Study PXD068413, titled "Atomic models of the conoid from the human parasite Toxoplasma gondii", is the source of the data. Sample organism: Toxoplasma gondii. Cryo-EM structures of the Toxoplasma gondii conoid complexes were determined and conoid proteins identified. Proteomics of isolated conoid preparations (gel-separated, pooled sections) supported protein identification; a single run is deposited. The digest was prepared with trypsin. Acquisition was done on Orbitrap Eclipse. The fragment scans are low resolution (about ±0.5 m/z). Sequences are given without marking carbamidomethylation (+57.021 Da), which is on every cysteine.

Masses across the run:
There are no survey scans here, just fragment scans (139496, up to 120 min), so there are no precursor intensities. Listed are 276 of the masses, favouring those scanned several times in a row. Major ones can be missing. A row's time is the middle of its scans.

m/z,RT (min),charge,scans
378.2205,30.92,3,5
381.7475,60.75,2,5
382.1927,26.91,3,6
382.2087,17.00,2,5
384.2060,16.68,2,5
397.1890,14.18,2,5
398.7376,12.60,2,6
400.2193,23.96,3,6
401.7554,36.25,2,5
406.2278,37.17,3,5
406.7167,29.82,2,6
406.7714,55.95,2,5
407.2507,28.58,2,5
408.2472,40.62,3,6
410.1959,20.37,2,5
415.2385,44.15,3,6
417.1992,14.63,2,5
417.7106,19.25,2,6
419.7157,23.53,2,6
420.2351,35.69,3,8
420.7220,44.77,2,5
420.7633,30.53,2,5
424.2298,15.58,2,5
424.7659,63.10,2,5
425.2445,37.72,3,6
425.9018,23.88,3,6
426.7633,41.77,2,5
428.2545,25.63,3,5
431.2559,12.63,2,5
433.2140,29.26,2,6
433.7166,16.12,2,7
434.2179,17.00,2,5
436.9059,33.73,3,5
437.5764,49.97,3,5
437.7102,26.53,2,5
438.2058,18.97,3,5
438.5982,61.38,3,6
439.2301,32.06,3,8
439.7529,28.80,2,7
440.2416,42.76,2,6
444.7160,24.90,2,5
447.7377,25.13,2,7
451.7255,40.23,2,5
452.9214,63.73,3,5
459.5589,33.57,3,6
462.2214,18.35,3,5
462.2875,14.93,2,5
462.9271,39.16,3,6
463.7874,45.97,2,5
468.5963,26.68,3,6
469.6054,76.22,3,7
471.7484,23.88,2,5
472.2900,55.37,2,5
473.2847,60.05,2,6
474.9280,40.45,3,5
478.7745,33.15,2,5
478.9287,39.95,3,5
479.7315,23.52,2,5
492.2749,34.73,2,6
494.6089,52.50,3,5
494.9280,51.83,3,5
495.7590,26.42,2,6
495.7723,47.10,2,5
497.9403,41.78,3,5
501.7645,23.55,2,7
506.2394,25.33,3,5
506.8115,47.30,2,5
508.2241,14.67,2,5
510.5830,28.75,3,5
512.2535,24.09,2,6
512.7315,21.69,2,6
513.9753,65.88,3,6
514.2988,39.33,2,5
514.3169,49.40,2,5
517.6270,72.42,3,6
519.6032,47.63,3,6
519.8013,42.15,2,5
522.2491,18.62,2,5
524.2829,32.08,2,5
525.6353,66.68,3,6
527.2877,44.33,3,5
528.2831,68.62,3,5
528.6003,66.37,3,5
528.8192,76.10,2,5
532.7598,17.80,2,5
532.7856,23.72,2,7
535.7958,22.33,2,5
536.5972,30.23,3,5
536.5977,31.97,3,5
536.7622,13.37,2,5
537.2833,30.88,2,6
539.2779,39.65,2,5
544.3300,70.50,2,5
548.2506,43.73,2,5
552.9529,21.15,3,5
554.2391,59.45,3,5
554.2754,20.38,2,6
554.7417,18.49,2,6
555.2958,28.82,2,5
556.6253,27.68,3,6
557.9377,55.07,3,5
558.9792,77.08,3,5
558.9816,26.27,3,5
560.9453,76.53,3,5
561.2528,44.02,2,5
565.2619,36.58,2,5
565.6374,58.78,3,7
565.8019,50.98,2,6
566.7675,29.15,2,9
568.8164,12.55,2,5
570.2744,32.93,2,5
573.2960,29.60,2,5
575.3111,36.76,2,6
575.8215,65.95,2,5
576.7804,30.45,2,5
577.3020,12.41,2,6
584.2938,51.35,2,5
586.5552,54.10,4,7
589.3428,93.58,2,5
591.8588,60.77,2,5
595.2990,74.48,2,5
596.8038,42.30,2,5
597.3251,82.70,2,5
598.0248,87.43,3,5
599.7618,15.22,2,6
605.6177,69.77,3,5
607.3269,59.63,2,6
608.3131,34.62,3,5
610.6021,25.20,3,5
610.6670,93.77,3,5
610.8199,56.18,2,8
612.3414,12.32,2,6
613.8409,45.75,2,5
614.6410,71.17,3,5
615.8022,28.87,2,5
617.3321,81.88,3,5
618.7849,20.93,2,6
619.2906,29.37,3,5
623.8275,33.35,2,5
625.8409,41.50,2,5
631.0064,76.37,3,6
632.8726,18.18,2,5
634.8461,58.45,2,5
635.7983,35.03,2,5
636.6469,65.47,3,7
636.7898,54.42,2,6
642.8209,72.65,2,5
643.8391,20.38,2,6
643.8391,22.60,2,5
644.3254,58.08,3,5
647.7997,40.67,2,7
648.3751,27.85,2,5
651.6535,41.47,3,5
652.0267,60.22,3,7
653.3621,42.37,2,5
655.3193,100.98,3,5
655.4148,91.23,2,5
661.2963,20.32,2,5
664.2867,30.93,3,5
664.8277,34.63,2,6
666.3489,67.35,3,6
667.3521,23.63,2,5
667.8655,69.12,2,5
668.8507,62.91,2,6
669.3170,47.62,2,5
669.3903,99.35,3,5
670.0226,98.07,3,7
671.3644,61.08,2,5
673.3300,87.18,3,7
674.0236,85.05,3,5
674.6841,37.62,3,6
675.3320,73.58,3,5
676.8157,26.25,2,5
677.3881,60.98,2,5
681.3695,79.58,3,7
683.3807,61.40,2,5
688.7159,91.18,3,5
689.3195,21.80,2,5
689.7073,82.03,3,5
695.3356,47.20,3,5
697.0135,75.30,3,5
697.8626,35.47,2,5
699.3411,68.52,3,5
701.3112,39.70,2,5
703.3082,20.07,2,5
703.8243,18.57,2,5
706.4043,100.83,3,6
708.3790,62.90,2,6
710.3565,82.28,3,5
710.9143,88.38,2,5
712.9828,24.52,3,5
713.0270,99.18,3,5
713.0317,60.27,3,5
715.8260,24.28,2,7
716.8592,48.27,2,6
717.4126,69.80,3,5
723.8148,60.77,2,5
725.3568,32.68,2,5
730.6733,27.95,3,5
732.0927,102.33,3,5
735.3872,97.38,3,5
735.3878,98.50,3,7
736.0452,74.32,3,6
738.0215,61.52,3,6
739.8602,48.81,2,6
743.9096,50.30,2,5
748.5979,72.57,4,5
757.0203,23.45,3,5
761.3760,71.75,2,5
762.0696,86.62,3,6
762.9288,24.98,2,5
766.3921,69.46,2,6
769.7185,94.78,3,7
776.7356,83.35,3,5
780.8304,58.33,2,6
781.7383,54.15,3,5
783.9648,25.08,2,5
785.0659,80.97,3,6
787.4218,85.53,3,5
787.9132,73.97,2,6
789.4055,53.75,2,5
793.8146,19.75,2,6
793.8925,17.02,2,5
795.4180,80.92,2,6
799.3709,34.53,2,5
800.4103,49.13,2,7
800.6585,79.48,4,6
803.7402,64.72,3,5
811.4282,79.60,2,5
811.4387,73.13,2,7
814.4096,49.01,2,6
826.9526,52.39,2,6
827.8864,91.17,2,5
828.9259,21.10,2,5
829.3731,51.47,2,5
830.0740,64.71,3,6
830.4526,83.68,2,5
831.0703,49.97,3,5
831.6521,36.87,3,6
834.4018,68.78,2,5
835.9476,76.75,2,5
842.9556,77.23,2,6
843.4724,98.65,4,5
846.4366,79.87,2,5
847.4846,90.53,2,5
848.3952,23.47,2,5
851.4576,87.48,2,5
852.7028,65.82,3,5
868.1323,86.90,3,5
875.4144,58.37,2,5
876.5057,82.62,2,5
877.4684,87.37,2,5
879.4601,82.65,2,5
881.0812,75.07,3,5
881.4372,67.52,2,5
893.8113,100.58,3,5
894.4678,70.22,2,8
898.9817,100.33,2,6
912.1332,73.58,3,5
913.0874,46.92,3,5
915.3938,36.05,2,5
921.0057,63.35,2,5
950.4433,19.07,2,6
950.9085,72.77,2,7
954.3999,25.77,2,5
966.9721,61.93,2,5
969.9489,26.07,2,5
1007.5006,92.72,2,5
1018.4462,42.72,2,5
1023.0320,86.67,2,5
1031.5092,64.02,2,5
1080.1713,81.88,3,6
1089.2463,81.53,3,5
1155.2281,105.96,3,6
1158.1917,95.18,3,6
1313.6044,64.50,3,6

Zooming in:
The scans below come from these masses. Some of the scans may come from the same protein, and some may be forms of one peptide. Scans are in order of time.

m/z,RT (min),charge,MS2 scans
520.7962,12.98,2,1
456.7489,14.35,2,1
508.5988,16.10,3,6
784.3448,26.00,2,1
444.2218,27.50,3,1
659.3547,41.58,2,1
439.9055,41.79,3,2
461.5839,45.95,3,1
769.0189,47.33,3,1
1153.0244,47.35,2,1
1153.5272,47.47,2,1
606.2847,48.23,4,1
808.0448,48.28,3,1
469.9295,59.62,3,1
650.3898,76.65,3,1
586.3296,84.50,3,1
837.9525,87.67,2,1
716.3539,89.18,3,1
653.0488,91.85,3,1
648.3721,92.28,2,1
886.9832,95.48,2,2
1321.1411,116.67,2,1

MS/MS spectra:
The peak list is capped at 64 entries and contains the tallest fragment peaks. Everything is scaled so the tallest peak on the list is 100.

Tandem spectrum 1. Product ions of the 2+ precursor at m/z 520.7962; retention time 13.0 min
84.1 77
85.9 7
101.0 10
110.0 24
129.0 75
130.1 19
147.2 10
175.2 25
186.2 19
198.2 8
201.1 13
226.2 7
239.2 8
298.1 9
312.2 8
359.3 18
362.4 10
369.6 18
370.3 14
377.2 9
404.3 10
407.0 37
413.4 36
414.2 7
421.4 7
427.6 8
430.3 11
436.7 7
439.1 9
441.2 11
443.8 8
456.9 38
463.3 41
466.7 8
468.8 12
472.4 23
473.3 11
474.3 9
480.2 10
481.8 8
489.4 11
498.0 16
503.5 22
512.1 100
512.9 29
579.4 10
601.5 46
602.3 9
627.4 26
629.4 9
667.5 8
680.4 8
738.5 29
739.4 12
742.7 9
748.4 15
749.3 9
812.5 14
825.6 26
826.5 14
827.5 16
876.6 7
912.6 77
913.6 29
Shortlist:
  KSSHELLAR	firm, 99%
Peak labels: 512.1 precursor-H2O^2, 912.6 y8, 601.5 y5, 456.9 y8^2, 413.4 y7^2, 738.5 y6, 913.6 y8 13C, 825.6 y7, 175.2 y1, 110.0 H immonium, 472.4 y4, 359.3 y3, 826.5 y7 13C, 739.4 y6 13C, 602.3 y5 13C, 198.2 b2-H2O

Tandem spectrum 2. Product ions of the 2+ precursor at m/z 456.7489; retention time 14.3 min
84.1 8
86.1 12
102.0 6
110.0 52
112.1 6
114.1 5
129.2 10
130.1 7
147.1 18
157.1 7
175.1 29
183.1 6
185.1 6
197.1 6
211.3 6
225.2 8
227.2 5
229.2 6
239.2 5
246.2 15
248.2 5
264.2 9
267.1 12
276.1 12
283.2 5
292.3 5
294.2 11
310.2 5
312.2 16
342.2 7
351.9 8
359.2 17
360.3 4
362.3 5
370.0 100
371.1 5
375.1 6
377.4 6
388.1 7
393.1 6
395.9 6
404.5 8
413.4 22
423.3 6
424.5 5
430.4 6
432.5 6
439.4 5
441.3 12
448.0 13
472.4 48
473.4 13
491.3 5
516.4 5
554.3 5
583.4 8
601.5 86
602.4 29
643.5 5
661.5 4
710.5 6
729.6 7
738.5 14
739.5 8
Against scan 1, this peptide measures about 128.09 Da lighter. Recurring here: scan 1's y3, y4, y5, y6 and y7^2.
Shortlist:
  SSHELLAR	firm, 99%
Peak labels: 370.0 y6^2 or b7^2, 601.5 y5, 110.0 H immonium, 472.4 y4, 602.4 y5 13C, 175.1 b2 or y1, 413.4 y7^2, 147.1 a2, 359.2 y3, 312.2 b3, 246.2 y2, 738.5 y6, 473.4 y4 13C, 448.0 precursor-H2O^2, 86.1 L/I immonium, 441.3 b4, 294.2 b3-H2O, 404.5 y7-H2O^2, 583.4 y5-H2O, 739.5 y6 13C, 710.5 a7, 229.2 y2-NH3, 554.3 b5, 360.3 y3 13C

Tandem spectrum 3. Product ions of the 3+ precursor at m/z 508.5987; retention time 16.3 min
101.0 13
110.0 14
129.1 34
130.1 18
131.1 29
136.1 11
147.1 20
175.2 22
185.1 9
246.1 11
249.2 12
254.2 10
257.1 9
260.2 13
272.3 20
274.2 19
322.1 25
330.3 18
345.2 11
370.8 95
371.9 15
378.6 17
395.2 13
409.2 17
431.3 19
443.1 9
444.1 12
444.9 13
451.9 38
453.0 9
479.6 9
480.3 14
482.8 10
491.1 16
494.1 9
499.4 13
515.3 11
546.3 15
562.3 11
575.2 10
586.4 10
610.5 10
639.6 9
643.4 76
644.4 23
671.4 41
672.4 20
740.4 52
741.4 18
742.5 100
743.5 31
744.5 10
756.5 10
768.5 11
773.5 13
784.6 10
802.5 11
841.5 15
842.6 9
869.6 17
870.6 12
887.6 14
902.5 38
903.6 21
Shortlist: no reliable match

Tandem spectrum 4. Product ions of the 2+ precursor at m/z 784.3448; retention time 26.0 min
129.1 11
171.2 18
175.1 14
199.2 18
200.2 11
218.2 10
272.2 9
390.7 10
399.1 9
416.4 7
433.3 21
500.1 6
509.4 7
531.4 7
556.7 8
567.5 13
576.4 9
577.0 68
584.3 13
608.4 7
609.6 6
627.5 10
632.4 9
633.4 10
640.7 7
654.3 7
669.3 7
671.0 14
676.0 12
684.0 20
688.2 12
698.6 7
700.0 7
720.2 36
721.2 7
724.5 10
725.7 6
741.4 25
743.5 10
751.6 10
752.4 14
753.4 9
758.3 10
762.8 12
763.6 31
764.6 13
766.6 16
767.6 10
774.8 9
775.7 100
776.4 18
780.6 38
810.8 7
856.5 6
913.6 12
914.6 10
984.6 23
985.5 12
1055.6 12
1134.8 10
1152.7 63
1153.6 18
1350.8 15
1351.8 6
Shortlist:
  GCPTPAAGDSGFTSSR	firm, 99%
Peak labels: 775.7 precursor-H2O^2, 577.0 y12^2, 1152.7 y12, 741.4 y7, 984.6 y10, 433.3 y4-NH3, 1153.6 y12 13C, 1350.8 y14, 175.1 y1, 584.3 b6, 913.6 y9, 676.0 y14^2, 985.5 y10 13C, 1055.6 y11, 627.5 a7 or y13^2, 218.2 b2, 724.5 y7-NH3, 416.4 b4, 1351.8 y14 13C, 856.5 y8

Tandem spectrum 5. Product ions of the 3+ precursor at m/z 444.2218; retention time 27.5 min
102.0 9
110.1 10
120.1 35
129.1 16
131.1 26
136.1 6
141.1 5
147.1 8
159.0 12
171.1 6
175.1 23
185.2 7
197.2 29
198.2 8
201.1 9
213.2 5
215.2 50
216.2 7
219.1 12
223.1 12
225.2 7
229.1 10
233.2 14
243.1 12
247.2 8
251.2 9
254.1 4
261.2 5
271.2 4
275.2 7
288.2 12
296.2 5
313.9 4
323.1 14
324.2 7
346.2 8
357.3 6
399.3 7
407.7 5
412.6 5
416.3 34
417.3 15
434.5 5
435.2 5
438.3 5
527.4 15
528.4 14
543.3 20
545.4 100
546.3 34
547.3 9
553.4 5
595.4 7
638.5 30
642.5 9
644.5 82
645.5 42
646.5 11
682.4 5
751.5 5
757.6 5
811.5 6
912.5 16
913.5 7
Shortlist:
  SAFLTEEDYKK	good, 90%
Peak labels: 120.1 F immonium, 131.1 a2, 129.1 y1-H2O, 912.5 y7, 288.2 b3-H2O, 159.0 b2, 147.1 y1, 913.5 y7 13C, 275.2 y2, 811.5 y6, 136.1 Y immonium, 682.4 y5, 141.1 b2-H2O, 553.4 y4

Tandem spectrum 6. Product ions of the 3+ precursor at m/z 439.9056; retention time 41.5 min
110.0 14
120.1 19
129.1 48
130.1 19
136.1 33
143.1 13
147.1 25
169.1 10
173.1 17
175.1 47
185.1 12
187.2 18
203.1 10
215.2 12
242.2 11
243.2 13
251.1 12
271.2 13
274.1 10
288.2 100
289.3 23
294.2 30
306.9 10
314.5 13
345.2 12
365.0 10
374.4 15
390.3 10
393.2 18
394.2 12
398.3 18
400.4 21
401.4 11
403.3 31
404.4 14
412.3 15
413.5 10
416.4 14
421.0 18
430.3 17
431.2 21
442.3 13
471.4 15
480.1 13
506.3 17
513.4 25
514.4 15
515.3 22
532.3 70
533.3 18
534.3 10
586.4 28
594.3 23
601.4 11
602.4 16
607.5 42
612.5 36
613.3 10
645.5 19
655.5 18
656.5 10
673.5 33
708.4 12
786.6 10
Shortlist:
  KLSAADSLEDLR	firm, 99%
Peak labels: 288.2 y2, 532.3 y4, 175.1 y1, 673.5 b7, 403.3 y3, 586.4 b6, 515.3 y4-NH3, 400.4 b4, 645.5 y5, 533.3 y4 13C, 471.4 b5, 271.2 y2-NH3, 242.2 b2, 786.6 b8

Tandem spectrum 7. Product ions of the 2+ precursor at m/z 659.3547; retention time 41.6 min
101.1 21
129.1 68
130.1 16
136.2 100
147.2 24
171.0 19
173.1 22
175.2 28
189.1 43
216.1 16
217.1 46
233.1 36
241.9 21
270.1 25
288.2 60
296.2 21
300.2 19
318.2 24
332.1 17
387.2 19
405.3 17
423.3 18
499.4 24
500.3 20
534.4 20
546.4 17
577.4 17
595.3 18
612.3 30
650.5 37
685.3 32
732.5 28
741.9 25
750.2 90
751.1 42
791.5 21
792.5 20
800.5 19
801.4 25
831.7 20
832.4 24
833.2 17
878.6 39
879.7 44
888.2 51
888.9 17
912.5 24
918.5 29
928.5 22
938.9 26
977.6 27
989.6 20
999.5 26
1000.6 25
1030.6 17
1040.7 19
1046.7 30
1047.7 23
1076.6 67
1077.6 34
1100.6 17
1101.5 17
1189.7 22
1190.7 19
Shortlist:
  KLSAADSLEDLR	firm, 99%
Peak labels: 1076.6 y10, 288.2 y2, 650.5 precursor-H2O^2, 1077.6 y10 13C, 918.5 y8, 732.5 y6, 175.2 y1, 1189.7 y11, 101.1 a1, 989.6 y9, 1190.7 y11 13C, 1030.6 b10

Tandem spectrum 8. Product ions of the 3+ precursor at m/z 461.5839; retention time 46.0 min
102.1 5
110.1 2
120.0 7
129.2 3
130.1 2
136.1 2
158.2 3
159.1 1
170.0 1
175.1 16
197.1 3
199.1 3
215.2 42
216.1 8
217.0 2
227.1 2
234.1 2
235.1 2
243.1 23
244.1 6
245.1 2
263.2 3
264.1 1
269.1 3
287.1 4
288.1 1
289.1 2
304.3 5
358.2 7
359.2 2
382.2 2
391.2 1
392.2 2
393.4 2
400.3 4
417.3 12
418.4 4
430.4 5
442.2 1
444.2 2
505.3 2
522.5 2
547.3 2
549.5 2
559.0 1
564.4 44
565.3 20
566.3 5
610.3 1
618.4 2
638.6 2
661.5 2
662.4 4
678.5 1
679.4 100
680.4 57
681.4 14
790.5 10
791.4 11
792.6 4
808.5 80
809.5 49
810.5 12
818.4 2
Shortlist: no confident match

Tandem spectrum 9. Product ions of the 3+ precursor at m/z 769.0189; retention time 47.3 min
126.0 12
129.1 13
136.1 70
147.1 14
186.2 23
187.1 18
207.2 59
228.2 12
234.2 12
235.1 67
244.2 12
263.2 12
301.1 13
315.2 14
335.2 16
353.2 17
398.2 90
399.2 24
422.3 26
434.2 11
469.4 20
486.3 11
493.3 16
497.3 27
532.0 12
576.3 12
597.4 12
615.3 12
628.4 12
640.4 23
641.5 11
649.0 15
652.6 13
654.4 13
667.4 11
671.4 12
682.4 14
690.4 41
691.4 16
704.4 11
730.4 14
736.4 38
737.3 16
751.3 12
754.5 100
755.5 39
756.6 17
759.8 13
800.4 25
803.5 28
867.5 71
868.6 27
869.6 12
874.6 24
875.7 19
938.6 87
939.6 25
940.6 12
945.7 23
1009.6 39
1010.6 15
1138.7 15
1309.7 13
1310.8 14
Shortlist:
  SFYVGQEGQGNEAAINM(ox)ASTSK	firm, 99%
Peak labels: 754.5 y7, 398.2 b3, 938.6 y9, 867.5 y8, 136.1 Y immonium, 235.1 b2, 207.2 a2, 1009.6 y10, 755.5 y7 13C, 736.4 y7-H2O, 868.6 y8 13C, 497.3 b4, 422.3 y4, 939.6 y9 13C, 399.2 b3 13C, 945.7 y19-H2O^2, 640.4 y6, 469.4 a4, 737.3 y7-H2O 13C, 335.2 y3, 493.3 y5, 1010.6 y10 13C, 1138.7 y11, 649.0 b12^2, 682.4 b6, 147.1 y1, 1309.7 y13, 654.4 a6, 234.2 y2, 641.5 y6 13C

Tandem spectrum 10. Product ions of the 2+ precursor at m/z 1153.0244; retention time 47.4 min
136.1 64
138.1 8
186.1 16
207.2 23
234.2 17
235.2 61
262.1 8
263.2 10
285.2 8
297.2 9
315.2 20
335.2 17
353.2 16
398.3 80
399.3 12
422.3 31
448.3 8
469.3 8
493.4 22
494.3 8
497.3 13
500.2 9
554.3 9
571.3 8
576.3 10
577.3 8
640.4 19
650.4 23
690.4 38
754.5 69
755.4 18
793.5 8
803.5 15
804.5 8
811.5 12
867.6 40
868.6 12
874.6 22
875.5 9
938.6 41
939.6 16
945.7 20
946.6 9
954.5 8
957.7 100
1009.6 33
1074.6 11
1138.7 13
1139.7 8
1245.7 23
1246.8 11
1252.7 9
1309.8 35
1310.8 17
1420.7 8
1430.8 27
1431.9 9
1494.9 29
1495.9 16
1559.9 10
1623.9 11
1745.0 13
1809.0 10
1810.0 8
The same neutral mass as scan 9, at another charge and at about the same time. Shared peaks include that scan's y5, y6, y7, y8, y9, y10, y11 and y13.
Shortlist:
  SFYVGQEGQGNEAAINM(ox)ASTSK	firm, 99%
Peak labels: 398.3 b3, 754.5 y7, 136.1 Y immonium, 235.2 b2, 938.6 y9, 867.6 y8, 1309.8 y13, 1009.6 y10, 422.3 y4, 1494.9 y15, 207.2 a2, 493.4 y5, 945.7 y19-H2O^2, 640.4 y6, 755.4 y7 13C, 234.2 y2, 335.2 y3, 1310.8 y13 13C, 1495.9 y15 13C, 939.6 y9 13C, 803.5 y16-H2O^2, 497.3 b4, 1138.7 y11, 399.3 b3 13C, 811.5 b7, 1623.9 y16, 1809.0 y18, 554.3 b5, 1252.7 y12, 793.5 b7-H2O, 954.5 y19^2, 469.3 a4, 1810.0 y18 13C, 494.3 y5 13C

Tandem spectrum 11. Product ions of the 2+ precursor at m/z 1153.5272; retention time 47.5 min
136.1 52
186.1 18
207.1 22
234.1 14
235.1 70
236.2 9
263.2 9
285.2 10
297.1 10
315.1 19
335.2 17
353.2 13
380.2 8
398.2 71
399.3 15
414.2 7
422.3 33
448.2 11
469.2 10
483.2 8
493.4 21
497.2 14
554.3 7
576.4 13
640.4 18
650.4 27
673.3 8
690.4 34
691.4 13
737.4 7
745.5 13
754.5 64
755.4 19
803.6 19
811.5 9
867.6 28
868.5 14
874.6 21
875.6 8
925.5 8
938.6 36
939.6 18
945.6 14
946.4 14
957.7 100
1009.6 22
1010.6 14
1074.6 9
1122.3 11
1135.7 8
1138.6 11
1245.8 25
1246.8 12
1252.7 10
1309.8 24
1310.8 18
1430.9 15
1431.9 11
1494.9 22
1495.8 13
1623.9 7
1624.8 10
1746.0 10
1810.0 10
Shortlist:
  SFYVGQEGQGNEAAINM(ox)ASTSK at M+1	firm, 99%
Peak labels: 398.2 b3, 235.1 b2, 754.5 y7, 136.1 Y immonium, 938.6 y9, 422.3 y4, 867.6 y8, 1309.8 y13, 1494.9 y15, 207.1 a2, 1009.6 y10, 493.4 y5, 755.4 y7 13C, 803.6 y16-H2O^2, 1310.8 y13 13C, 939.6 y9 13C, 640.4 y6, 335.2 y3, 399.3 b3 13C, 945.6 y19-H2O^2, 497.2 b4, 1010.6 y10 13C, 868.5 b8, 234.1 y2, 1495.8 y15 13C, 1138.6 y11, 1252.7 y12, 811.5 b7, 380.2 b3-H2O, 554.3 b5, 1623.9 y16, 737.4 y7-NH3

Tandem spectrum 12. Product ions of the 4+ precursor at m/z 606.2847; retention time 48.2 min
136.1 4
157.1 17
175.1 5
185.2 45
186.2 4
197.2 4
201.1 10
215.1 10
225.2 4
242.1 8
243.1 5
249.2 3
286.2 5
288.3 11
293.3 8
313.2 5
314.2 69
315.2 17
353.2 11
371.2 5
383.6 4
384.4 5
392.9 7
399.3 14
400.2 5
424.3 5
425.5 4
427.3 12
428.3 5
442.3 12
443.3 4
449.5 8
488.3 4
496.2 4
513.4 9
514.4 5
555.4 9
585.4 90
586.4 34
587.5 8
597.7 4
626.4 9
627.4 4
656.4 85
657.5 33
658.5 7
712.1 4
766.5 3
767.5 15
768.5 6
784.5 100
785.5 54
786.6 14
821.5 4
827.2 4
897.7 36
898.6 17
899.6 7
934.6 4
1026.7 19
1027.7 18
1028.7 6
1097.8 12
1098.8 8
Shortlist:
  YFQAFLTESGSQAAAHSAEHGGR	good, 90%
Peak labels: 157.1 y1-H2O, 767.5 y16-H2O^2, 215.1 y2-NH3, 626.4 y6, 555.4 y5, 293.3 b2-H2O, 175.1 y1, 827.2 y17^2, 934.6 b18^2, 627.4 y6 13C

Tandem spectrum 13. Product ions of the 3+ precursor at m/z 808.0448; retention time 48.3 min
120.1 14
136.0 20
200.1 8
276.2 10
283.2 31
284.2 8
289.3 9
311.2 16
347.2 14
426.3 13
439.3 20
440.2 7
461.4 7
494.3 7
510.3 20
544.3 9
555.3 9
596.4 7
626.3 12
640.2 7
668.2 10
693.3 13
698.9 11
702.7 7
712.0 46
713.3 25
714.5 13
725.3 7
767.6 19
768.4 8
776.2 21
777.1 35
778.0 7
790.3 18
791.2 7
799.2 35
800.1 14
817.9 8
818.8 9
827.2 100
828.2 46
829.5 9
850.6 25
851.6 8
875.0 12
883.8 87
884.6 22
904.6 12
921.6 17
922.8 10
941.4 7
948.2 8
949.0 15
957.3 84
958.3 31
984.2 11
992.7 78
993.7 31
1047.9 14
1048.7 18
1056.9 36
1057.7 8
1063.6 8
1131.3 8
The same neutral mass as scan 12, in a different charge state and at about the same time. Recurring here: scan 12's y5, y6 and y17^2.
Shortlist:
  YFQAFLTESGSQAAAHSAEHGGR	firm, 99%
Peak labels: 827.2 y17^2, 883.8 y18^2, 957.3 y19^2, 992.7 y20^2 or y10, 712.0 y15^2, 1056.9 y21^2, 283.2 a2, 713.3 y7, 850.6 y8, 776.2 y16^2, 439.3 b3, 510.3 b4, 767.6 y16-H2O^2, 921.6 y9, 311.2 b2, 120.1 F immonium, 714.5 y7 13C, 426.3 y4, 904.6 y9-NH3, 626.3 y6, 668.2 y14^2, 555.3 y5, 289.3 y3, 851.6 y8 13C, 948.2 y19-H2O^2, 1063.6 y11, 817.9 y17-H2O^2, 440.2 b3 13C, 596.4 y12^2, 461.4 y9^2

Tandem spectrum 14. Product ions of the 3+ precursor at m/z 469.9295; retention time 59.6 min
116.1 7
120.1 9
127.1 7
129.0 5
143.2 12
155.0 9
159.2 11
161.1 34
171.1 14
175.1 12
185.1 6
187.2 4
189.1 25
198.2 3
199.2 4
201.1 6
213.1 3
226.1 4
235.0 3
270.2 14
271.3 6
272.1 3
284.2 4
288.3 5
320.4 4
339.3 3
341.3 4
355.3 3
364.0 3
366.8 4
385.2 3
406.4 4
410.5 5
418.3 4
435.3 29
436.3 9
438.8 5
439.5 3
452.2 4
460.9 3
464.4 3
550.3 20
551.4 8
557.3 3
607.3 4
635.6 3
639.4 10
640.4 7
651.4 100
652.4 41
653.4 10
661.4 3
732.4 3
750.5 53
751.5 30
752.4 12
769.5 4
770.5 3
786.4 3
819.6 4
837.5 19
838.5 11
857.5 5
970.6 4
Shortlist:
  GPIAVLAFPHETR	fair, 70%
Peak labels: 175.1 y1, 639.4 y5, 120.1 F immonium, 155.0 b2, 127.1 a2, 857.5 y7, 769.5 b8, 970.6 y8, 786.4 y6, 339.3 b4

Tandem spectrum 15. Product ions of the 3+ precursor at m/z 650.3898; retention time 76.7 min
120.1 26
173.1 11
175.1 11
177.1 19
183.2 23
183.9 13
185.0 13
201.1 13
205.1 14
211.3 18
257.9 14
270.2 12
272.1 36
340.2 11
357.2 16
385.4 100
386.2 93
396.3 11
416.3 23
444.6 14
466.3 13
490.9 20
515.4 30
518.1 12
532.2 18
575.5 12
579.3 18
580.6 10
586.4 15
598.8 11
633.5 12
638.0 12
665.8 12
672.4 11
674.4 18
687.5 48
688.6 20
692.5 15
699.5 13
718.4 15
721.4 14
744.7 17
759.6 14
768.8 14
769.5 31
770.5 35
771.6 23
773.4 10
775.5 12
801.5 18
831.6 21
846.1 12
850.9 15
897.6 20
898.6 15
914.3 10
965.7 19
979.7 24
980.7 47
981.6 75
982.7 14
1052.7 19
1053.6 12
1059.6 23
Shortlist:
  IRPVILTGDSPLTAVAVAR	firm, 99%
Peak labels: 687.5 y7, 515.4 y5, 416.3 y4, 897.6 y9, 688.6 y7 13C, 1052.7 b10, 965.7 b9, 692.5 b6, 586.4 y6, 466.3 b4, 575.5 b11^2, 270.2 b2, 1053.6 b10 13C

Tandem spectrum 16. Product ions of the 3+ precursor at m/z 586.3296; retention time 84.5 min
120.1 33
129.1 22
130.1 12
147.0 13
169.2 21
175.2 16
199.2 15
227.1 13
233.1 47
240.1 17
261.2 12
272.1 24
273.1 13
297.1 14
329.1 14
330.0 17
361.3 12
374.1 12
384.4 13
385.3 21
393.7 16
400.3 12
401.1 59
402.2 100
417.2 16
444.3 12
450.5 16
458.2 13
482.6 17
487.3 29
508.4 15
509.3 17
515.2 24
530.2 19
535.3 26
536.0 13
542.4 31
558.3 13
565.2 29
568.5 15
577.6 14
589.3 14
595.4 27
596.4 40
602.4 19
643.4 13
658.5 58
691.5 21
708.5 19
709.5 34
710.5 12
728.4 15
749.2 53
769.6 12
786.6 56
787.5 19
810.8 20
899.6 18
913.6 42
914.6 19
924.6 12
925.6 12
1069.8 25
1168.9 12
Shortlist:
  M(ox)IDNVVGLIQGALNRK	firm, 99%
Peak labels: 658.5 y6, 786.6 y7, 749.2 y14^2, 233.1 a2, 120.1 a1, 1069.8 y10, 129.1 y1-H2O, 691.5 y13^2, 787.5 y7 13C, 899.6 y8, 330.0 y6^2, 417.2 y3, 450.5 y8^2, 589.3 b5, 147.0 y1, 769.6 y7-NH3, 1168.9 y11, 261.2 b2, 400.3 y3-NH3

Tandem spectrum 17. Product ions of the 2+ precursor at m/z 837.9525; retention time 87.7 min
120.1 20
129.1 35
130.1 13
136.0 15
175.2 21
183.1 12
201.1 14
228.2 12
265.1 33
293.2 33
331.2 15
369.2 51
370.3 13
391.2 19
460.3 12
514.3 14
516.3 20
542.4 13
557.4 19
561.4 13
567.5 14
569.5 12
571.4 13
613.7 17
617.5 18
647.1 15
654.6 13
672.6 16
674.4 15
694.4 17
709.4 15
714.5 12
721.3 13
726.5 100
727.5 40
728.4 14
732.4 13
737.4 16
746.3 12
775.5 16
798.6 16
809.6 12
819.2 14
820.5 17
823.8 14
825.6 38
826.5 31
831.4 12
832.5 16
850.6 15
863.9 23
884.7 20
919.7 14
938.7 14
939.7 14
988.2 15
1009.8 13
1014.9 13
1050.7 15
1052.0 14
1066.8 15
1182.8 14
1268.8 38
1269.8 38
Shortlist:
  EYISDQIVPLFPPR at M+1	firm, 99%
Peak labels: 726.5 y6, 369.2 y3, 727.5 y6 13C, 1268.8 y11, 825.6 y7, 1269.8 y11 13C, 265.1 a2, 293.2 b2, 175.2 y1, 120.1 F immonium, 516.3 y4, 832.5 b7-NH3, 1066.8 y9, 136.0 Y immonium, 938.7 y8, 370.3 y3 13C, 831.4 b7-H2O

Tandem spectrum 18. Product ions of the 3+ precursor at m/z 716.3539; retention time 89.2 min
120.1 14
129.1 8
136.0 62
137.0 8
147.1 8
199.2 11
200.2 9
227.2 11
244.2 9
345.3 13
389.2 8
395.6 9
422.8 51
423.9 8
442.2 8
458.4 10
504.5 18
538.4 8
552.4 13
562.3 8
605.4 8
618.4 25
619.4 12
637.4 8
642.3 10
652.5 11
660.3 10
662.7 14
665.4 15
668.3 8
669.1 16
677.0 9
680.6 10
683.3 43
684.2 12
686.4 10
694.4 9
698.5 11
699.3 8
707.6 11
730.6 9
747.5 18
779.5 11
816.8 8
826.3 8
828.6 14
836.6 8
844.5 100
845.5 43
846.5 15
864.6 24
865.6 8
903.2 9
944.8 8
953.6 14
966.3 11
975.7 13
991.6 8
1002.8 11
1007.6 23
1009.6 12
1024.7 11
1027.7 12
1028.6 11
Shortlist:
  QALYPSFGYLYPEGTDGLR	firm, 99%
Peak labels: 844.5 y8, 136.0 Y immonium, 422.8 y8^2, 845.5 y8 13C, 618.4 y6, 864.6 b8, 1007.6 y9, 504.5 y9^2, 747.5 y7, 120.1 F immonium, 345.3 y3, 1027.7 b9, 619.4 y6 13C, 652.5 b11^2, 865.6 b8 13C

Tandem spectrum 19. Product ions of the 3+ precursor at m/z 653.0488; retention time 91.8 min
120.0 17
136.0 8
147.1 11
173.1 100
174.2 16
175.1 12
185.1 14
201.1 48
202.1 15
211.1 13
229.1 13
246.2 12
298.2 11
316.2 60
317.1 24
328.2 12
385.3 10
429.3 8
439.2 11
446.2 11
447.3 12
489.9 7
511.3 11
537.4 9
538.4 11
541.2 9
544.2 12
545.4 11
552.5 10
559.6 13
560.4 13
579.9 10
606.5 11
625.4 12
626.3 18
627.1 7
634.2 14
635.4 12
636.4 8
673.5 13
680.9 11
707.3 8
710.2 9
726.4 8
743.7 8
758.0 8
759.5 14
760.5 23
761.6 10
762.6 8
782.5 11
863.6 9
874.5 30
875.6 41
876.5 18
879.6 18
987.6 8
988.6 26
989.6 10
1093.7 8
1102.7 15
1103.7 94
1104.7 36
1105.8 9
Shortlist: no reliable match

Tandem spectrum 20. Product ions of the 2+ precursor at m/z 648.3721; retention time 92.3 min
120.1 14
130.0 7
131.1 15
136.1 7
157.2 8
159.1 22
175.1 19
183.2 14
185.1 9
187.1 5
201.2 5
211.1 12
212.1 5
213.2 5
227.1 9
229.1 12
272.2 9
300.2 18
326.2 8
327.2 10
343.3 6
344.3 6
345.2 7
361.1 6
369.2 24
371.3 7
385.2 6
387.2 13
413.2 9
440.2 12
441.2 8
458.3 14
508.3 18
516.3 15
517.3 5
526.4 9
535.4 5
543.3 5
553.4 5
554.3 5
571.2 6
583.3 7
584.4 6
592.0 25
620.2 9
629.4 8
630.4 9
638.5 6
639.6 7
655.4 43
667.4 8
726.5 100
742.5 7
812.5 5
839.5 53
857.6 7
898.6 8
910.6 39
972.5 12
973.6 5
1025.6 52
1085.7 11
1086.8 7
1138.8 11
Shortlist:
  LPLDDLLFPPR	firm, 99%
Peak labels: 839.5 y7-H2O, 592.0 y10^2, 369.2 y3, 175.1 y1, 516.3 y4, 183.2 a2, 120.1 F immonium, 972.5 y8, 211.1 b2, 1085.7 y9, 272.2 y2, 629.4 y5, 157.2 y1-H2O, 667.4 b6, 857.6 y7, 1086.8 y9 13C, 742.5 y6, 543.3 y9^2, 517.3 y4 13C, 973.6 y8 13C

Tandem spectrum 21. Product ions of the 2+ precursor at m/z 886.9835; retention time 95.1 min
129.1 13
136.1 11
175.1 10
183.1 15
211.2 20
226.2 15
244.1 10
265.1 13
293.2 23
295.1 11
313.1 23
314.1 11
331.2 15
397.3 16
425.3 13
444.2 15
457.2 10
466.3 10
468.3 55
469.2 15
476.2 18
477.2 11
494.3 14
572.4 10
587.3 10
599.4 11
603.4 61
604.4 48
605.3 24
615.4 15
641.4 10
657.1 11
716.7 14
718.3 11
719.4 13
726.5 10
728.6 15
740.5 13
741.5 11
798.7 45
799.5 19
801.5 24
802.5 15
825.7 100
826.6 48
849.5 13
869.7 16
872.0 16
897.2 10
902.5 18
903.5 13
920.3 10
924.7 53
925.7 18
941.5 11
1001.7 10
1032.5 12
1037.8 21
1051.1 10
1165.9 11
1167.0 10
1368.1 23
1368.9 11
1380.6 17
Shortlist:
  EYISDQIVPLFPPRV	firm, 99%
Peak labels: 825.7 y7, 468.3 y4, 924.7 y8, 826.6 y7 13C, 293.2 b2, 1037.8 y9, 925.7 y8 13C, 615.4 y5, 469.2 y4 13C, 728.6 y6, 849.5 b7, 719.4 b6-NH3, 718.3 b6-H2O, 1165.9 y10, 136.1 Y immonium, 1167.0 y10 13C

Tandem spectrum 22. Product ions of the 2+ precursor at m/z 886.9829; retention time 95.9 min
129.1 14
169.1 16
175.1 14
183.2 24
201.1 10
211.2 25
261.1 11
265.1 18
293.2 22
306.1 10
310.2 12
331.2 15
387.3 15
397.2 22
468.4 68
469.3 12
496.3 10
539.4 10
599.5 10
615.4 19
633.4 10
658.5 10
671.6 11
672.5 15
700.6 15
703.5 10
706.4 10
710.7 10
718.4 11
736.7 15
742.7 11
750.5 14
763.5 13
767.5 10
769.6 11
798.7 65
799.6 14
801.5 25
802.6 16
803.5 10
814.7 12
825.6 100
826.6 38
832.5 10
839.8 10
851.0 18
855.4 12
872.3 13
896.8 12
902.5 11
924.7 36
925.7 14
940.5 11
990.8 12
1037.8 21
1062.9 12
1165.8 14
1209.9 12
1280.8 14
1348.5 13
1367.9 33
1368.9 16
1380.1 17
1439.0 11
Same precursor as scan 21. Recurring here: that scan's b2, y4, y5, y7, y8, y9 and y10.
Shortlist:
  EYISDQIVPLFPPRV	firm, 99%
Peak labels: 825.6 y7, 468.4 y4, 826.6 y7 13C, 924.7 y8, 1367.9 y12, 293.2 b2, 1037.8 y9, 615.4 y5, 1368.9 y12 13C, 925.7 y8 13C, 1165.8 y10, 1280.8 y11, 469.3 y4 13C, 718.4 b6-H2O, 832.5 b7-NH3

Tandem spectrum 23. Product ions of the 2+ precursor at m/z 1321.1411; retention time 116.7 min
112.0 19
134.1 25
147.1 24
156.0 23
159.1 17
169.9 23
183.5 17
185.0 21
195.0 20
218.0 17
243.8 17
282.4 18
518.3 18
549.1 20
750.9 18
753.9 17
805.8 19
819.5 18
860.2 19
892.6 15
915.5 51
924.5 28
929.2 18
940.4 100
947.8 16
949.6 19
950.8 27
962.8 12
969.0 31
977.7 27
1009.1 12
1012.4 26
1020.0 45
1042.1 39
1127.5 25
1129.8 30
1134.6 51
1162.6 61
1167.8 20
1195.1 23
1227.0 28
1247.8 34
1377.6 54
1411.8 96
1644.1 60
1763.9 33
Shortlist: not identified

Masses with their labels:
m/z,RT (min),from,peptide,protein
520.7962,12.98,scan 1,KSSHELLAR,"Vacuolar ATP synthase subunit d, putative (A0A125YPI1)"
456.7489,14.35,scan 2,SSHELLAR,"Vacuolar ATP synthase subunit d, putative (A0A125YPI1)"
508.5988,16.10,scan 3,not assigned,-
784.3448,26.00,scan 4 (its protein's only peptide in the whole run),GCPTPAAGDSGFTSSR,Uncharacterized protein (S8GIY2) (rests on one peptide)
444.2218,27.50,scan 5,SAFLTEEDYKK,"Vacuolar ATP synthase subunit d, putative (A0A125YPI1)"
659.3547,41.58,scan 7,KLSAADSLEDLR,"Vacuolar ATP synthase subunit d, putative (A0A125YPI1)"
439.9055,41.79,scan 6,KLSAADSLEDLR,"Vacuolar ATP synthase subunit d, putative (A0A125YPI1)"
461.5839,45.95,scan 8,not assigned,-
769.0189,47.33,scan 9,SFYVGQEGQGNEAAINM(ox)ASTSK,"Vacuolar ATP synthase subunit d, putative (A0A125YPI1)"
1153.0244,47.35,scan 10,SFYVGQEGQGNEAAINM(ox)ASTSK,"Vacuolar ATP synthase subunit d, putative (A0A125YPI1)"
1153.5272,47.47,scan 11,SFYVGQEGQGNEAAINM(ox)ASTSK at M+1,"Vacuolar ATP synthase subunit d, putative (A0A125YPI1)"
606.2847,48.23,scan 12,YFQAFLTESGSQAAAHSAEHGGR,"Vacuolar ATP synthase subunit d, putative (A0A125YPI1)"
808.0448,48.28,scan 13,YFQAFLTESGSQAAAHSAEHGGR,"Vacuolar ATP synthase subunit d, putative (A0A125YPI1)"
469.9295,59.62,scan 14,GPIAVLAFPHETR (uncertain),"CPSF A subunit region protein (S8EVR5), if the peptide is right"
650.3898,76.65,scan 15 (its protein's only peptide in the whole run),IRPVILTGDSPLTAVAVAR,Haloacid dehalogenase family hydrolase domain-containing protein (S8EZJ7) (rests on one peptide)
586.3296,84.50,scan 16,M(ox)IDNVVGLIQGALNRK,"Vacuolar ATP synthase subunit d, putative (A0A125YPI1)"
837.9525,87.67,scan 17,EYISDQIVPLFPPR at M+1,"Vacuolar ATP synthase subunit d, putative (A0A125YPI1)"
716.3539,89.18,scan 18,QALYPSFGYLYPEGTDGLR,"Vacuolar ATP synthase subunit d, putative (A0A125YPI1)"
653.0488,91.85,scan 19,not assigned,-
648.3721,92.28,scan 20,LPLDDLLFPPR,CPSF A subunit region protein (S8EVR5)
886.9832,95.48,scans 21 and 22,EYISDQIVPLFPPRV,"Vacuolar ATP synthase subunit d, putative (A0A125YPI1)"
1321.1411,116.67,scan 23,not assigned,-

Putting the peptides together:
- Scans 1, 2, 5, 6, 7, 9, 10, 11, 12, 13, 16, 17, 18, 21 and 22: 10 peptides of Vacuolar ATP synthase subunit d, putative (TGME49_259010, A0A125YPI1). These scans cover residues 22-43, 102-125, 163-185, 260-278, 305-326 and 382-396 of its 396 residues.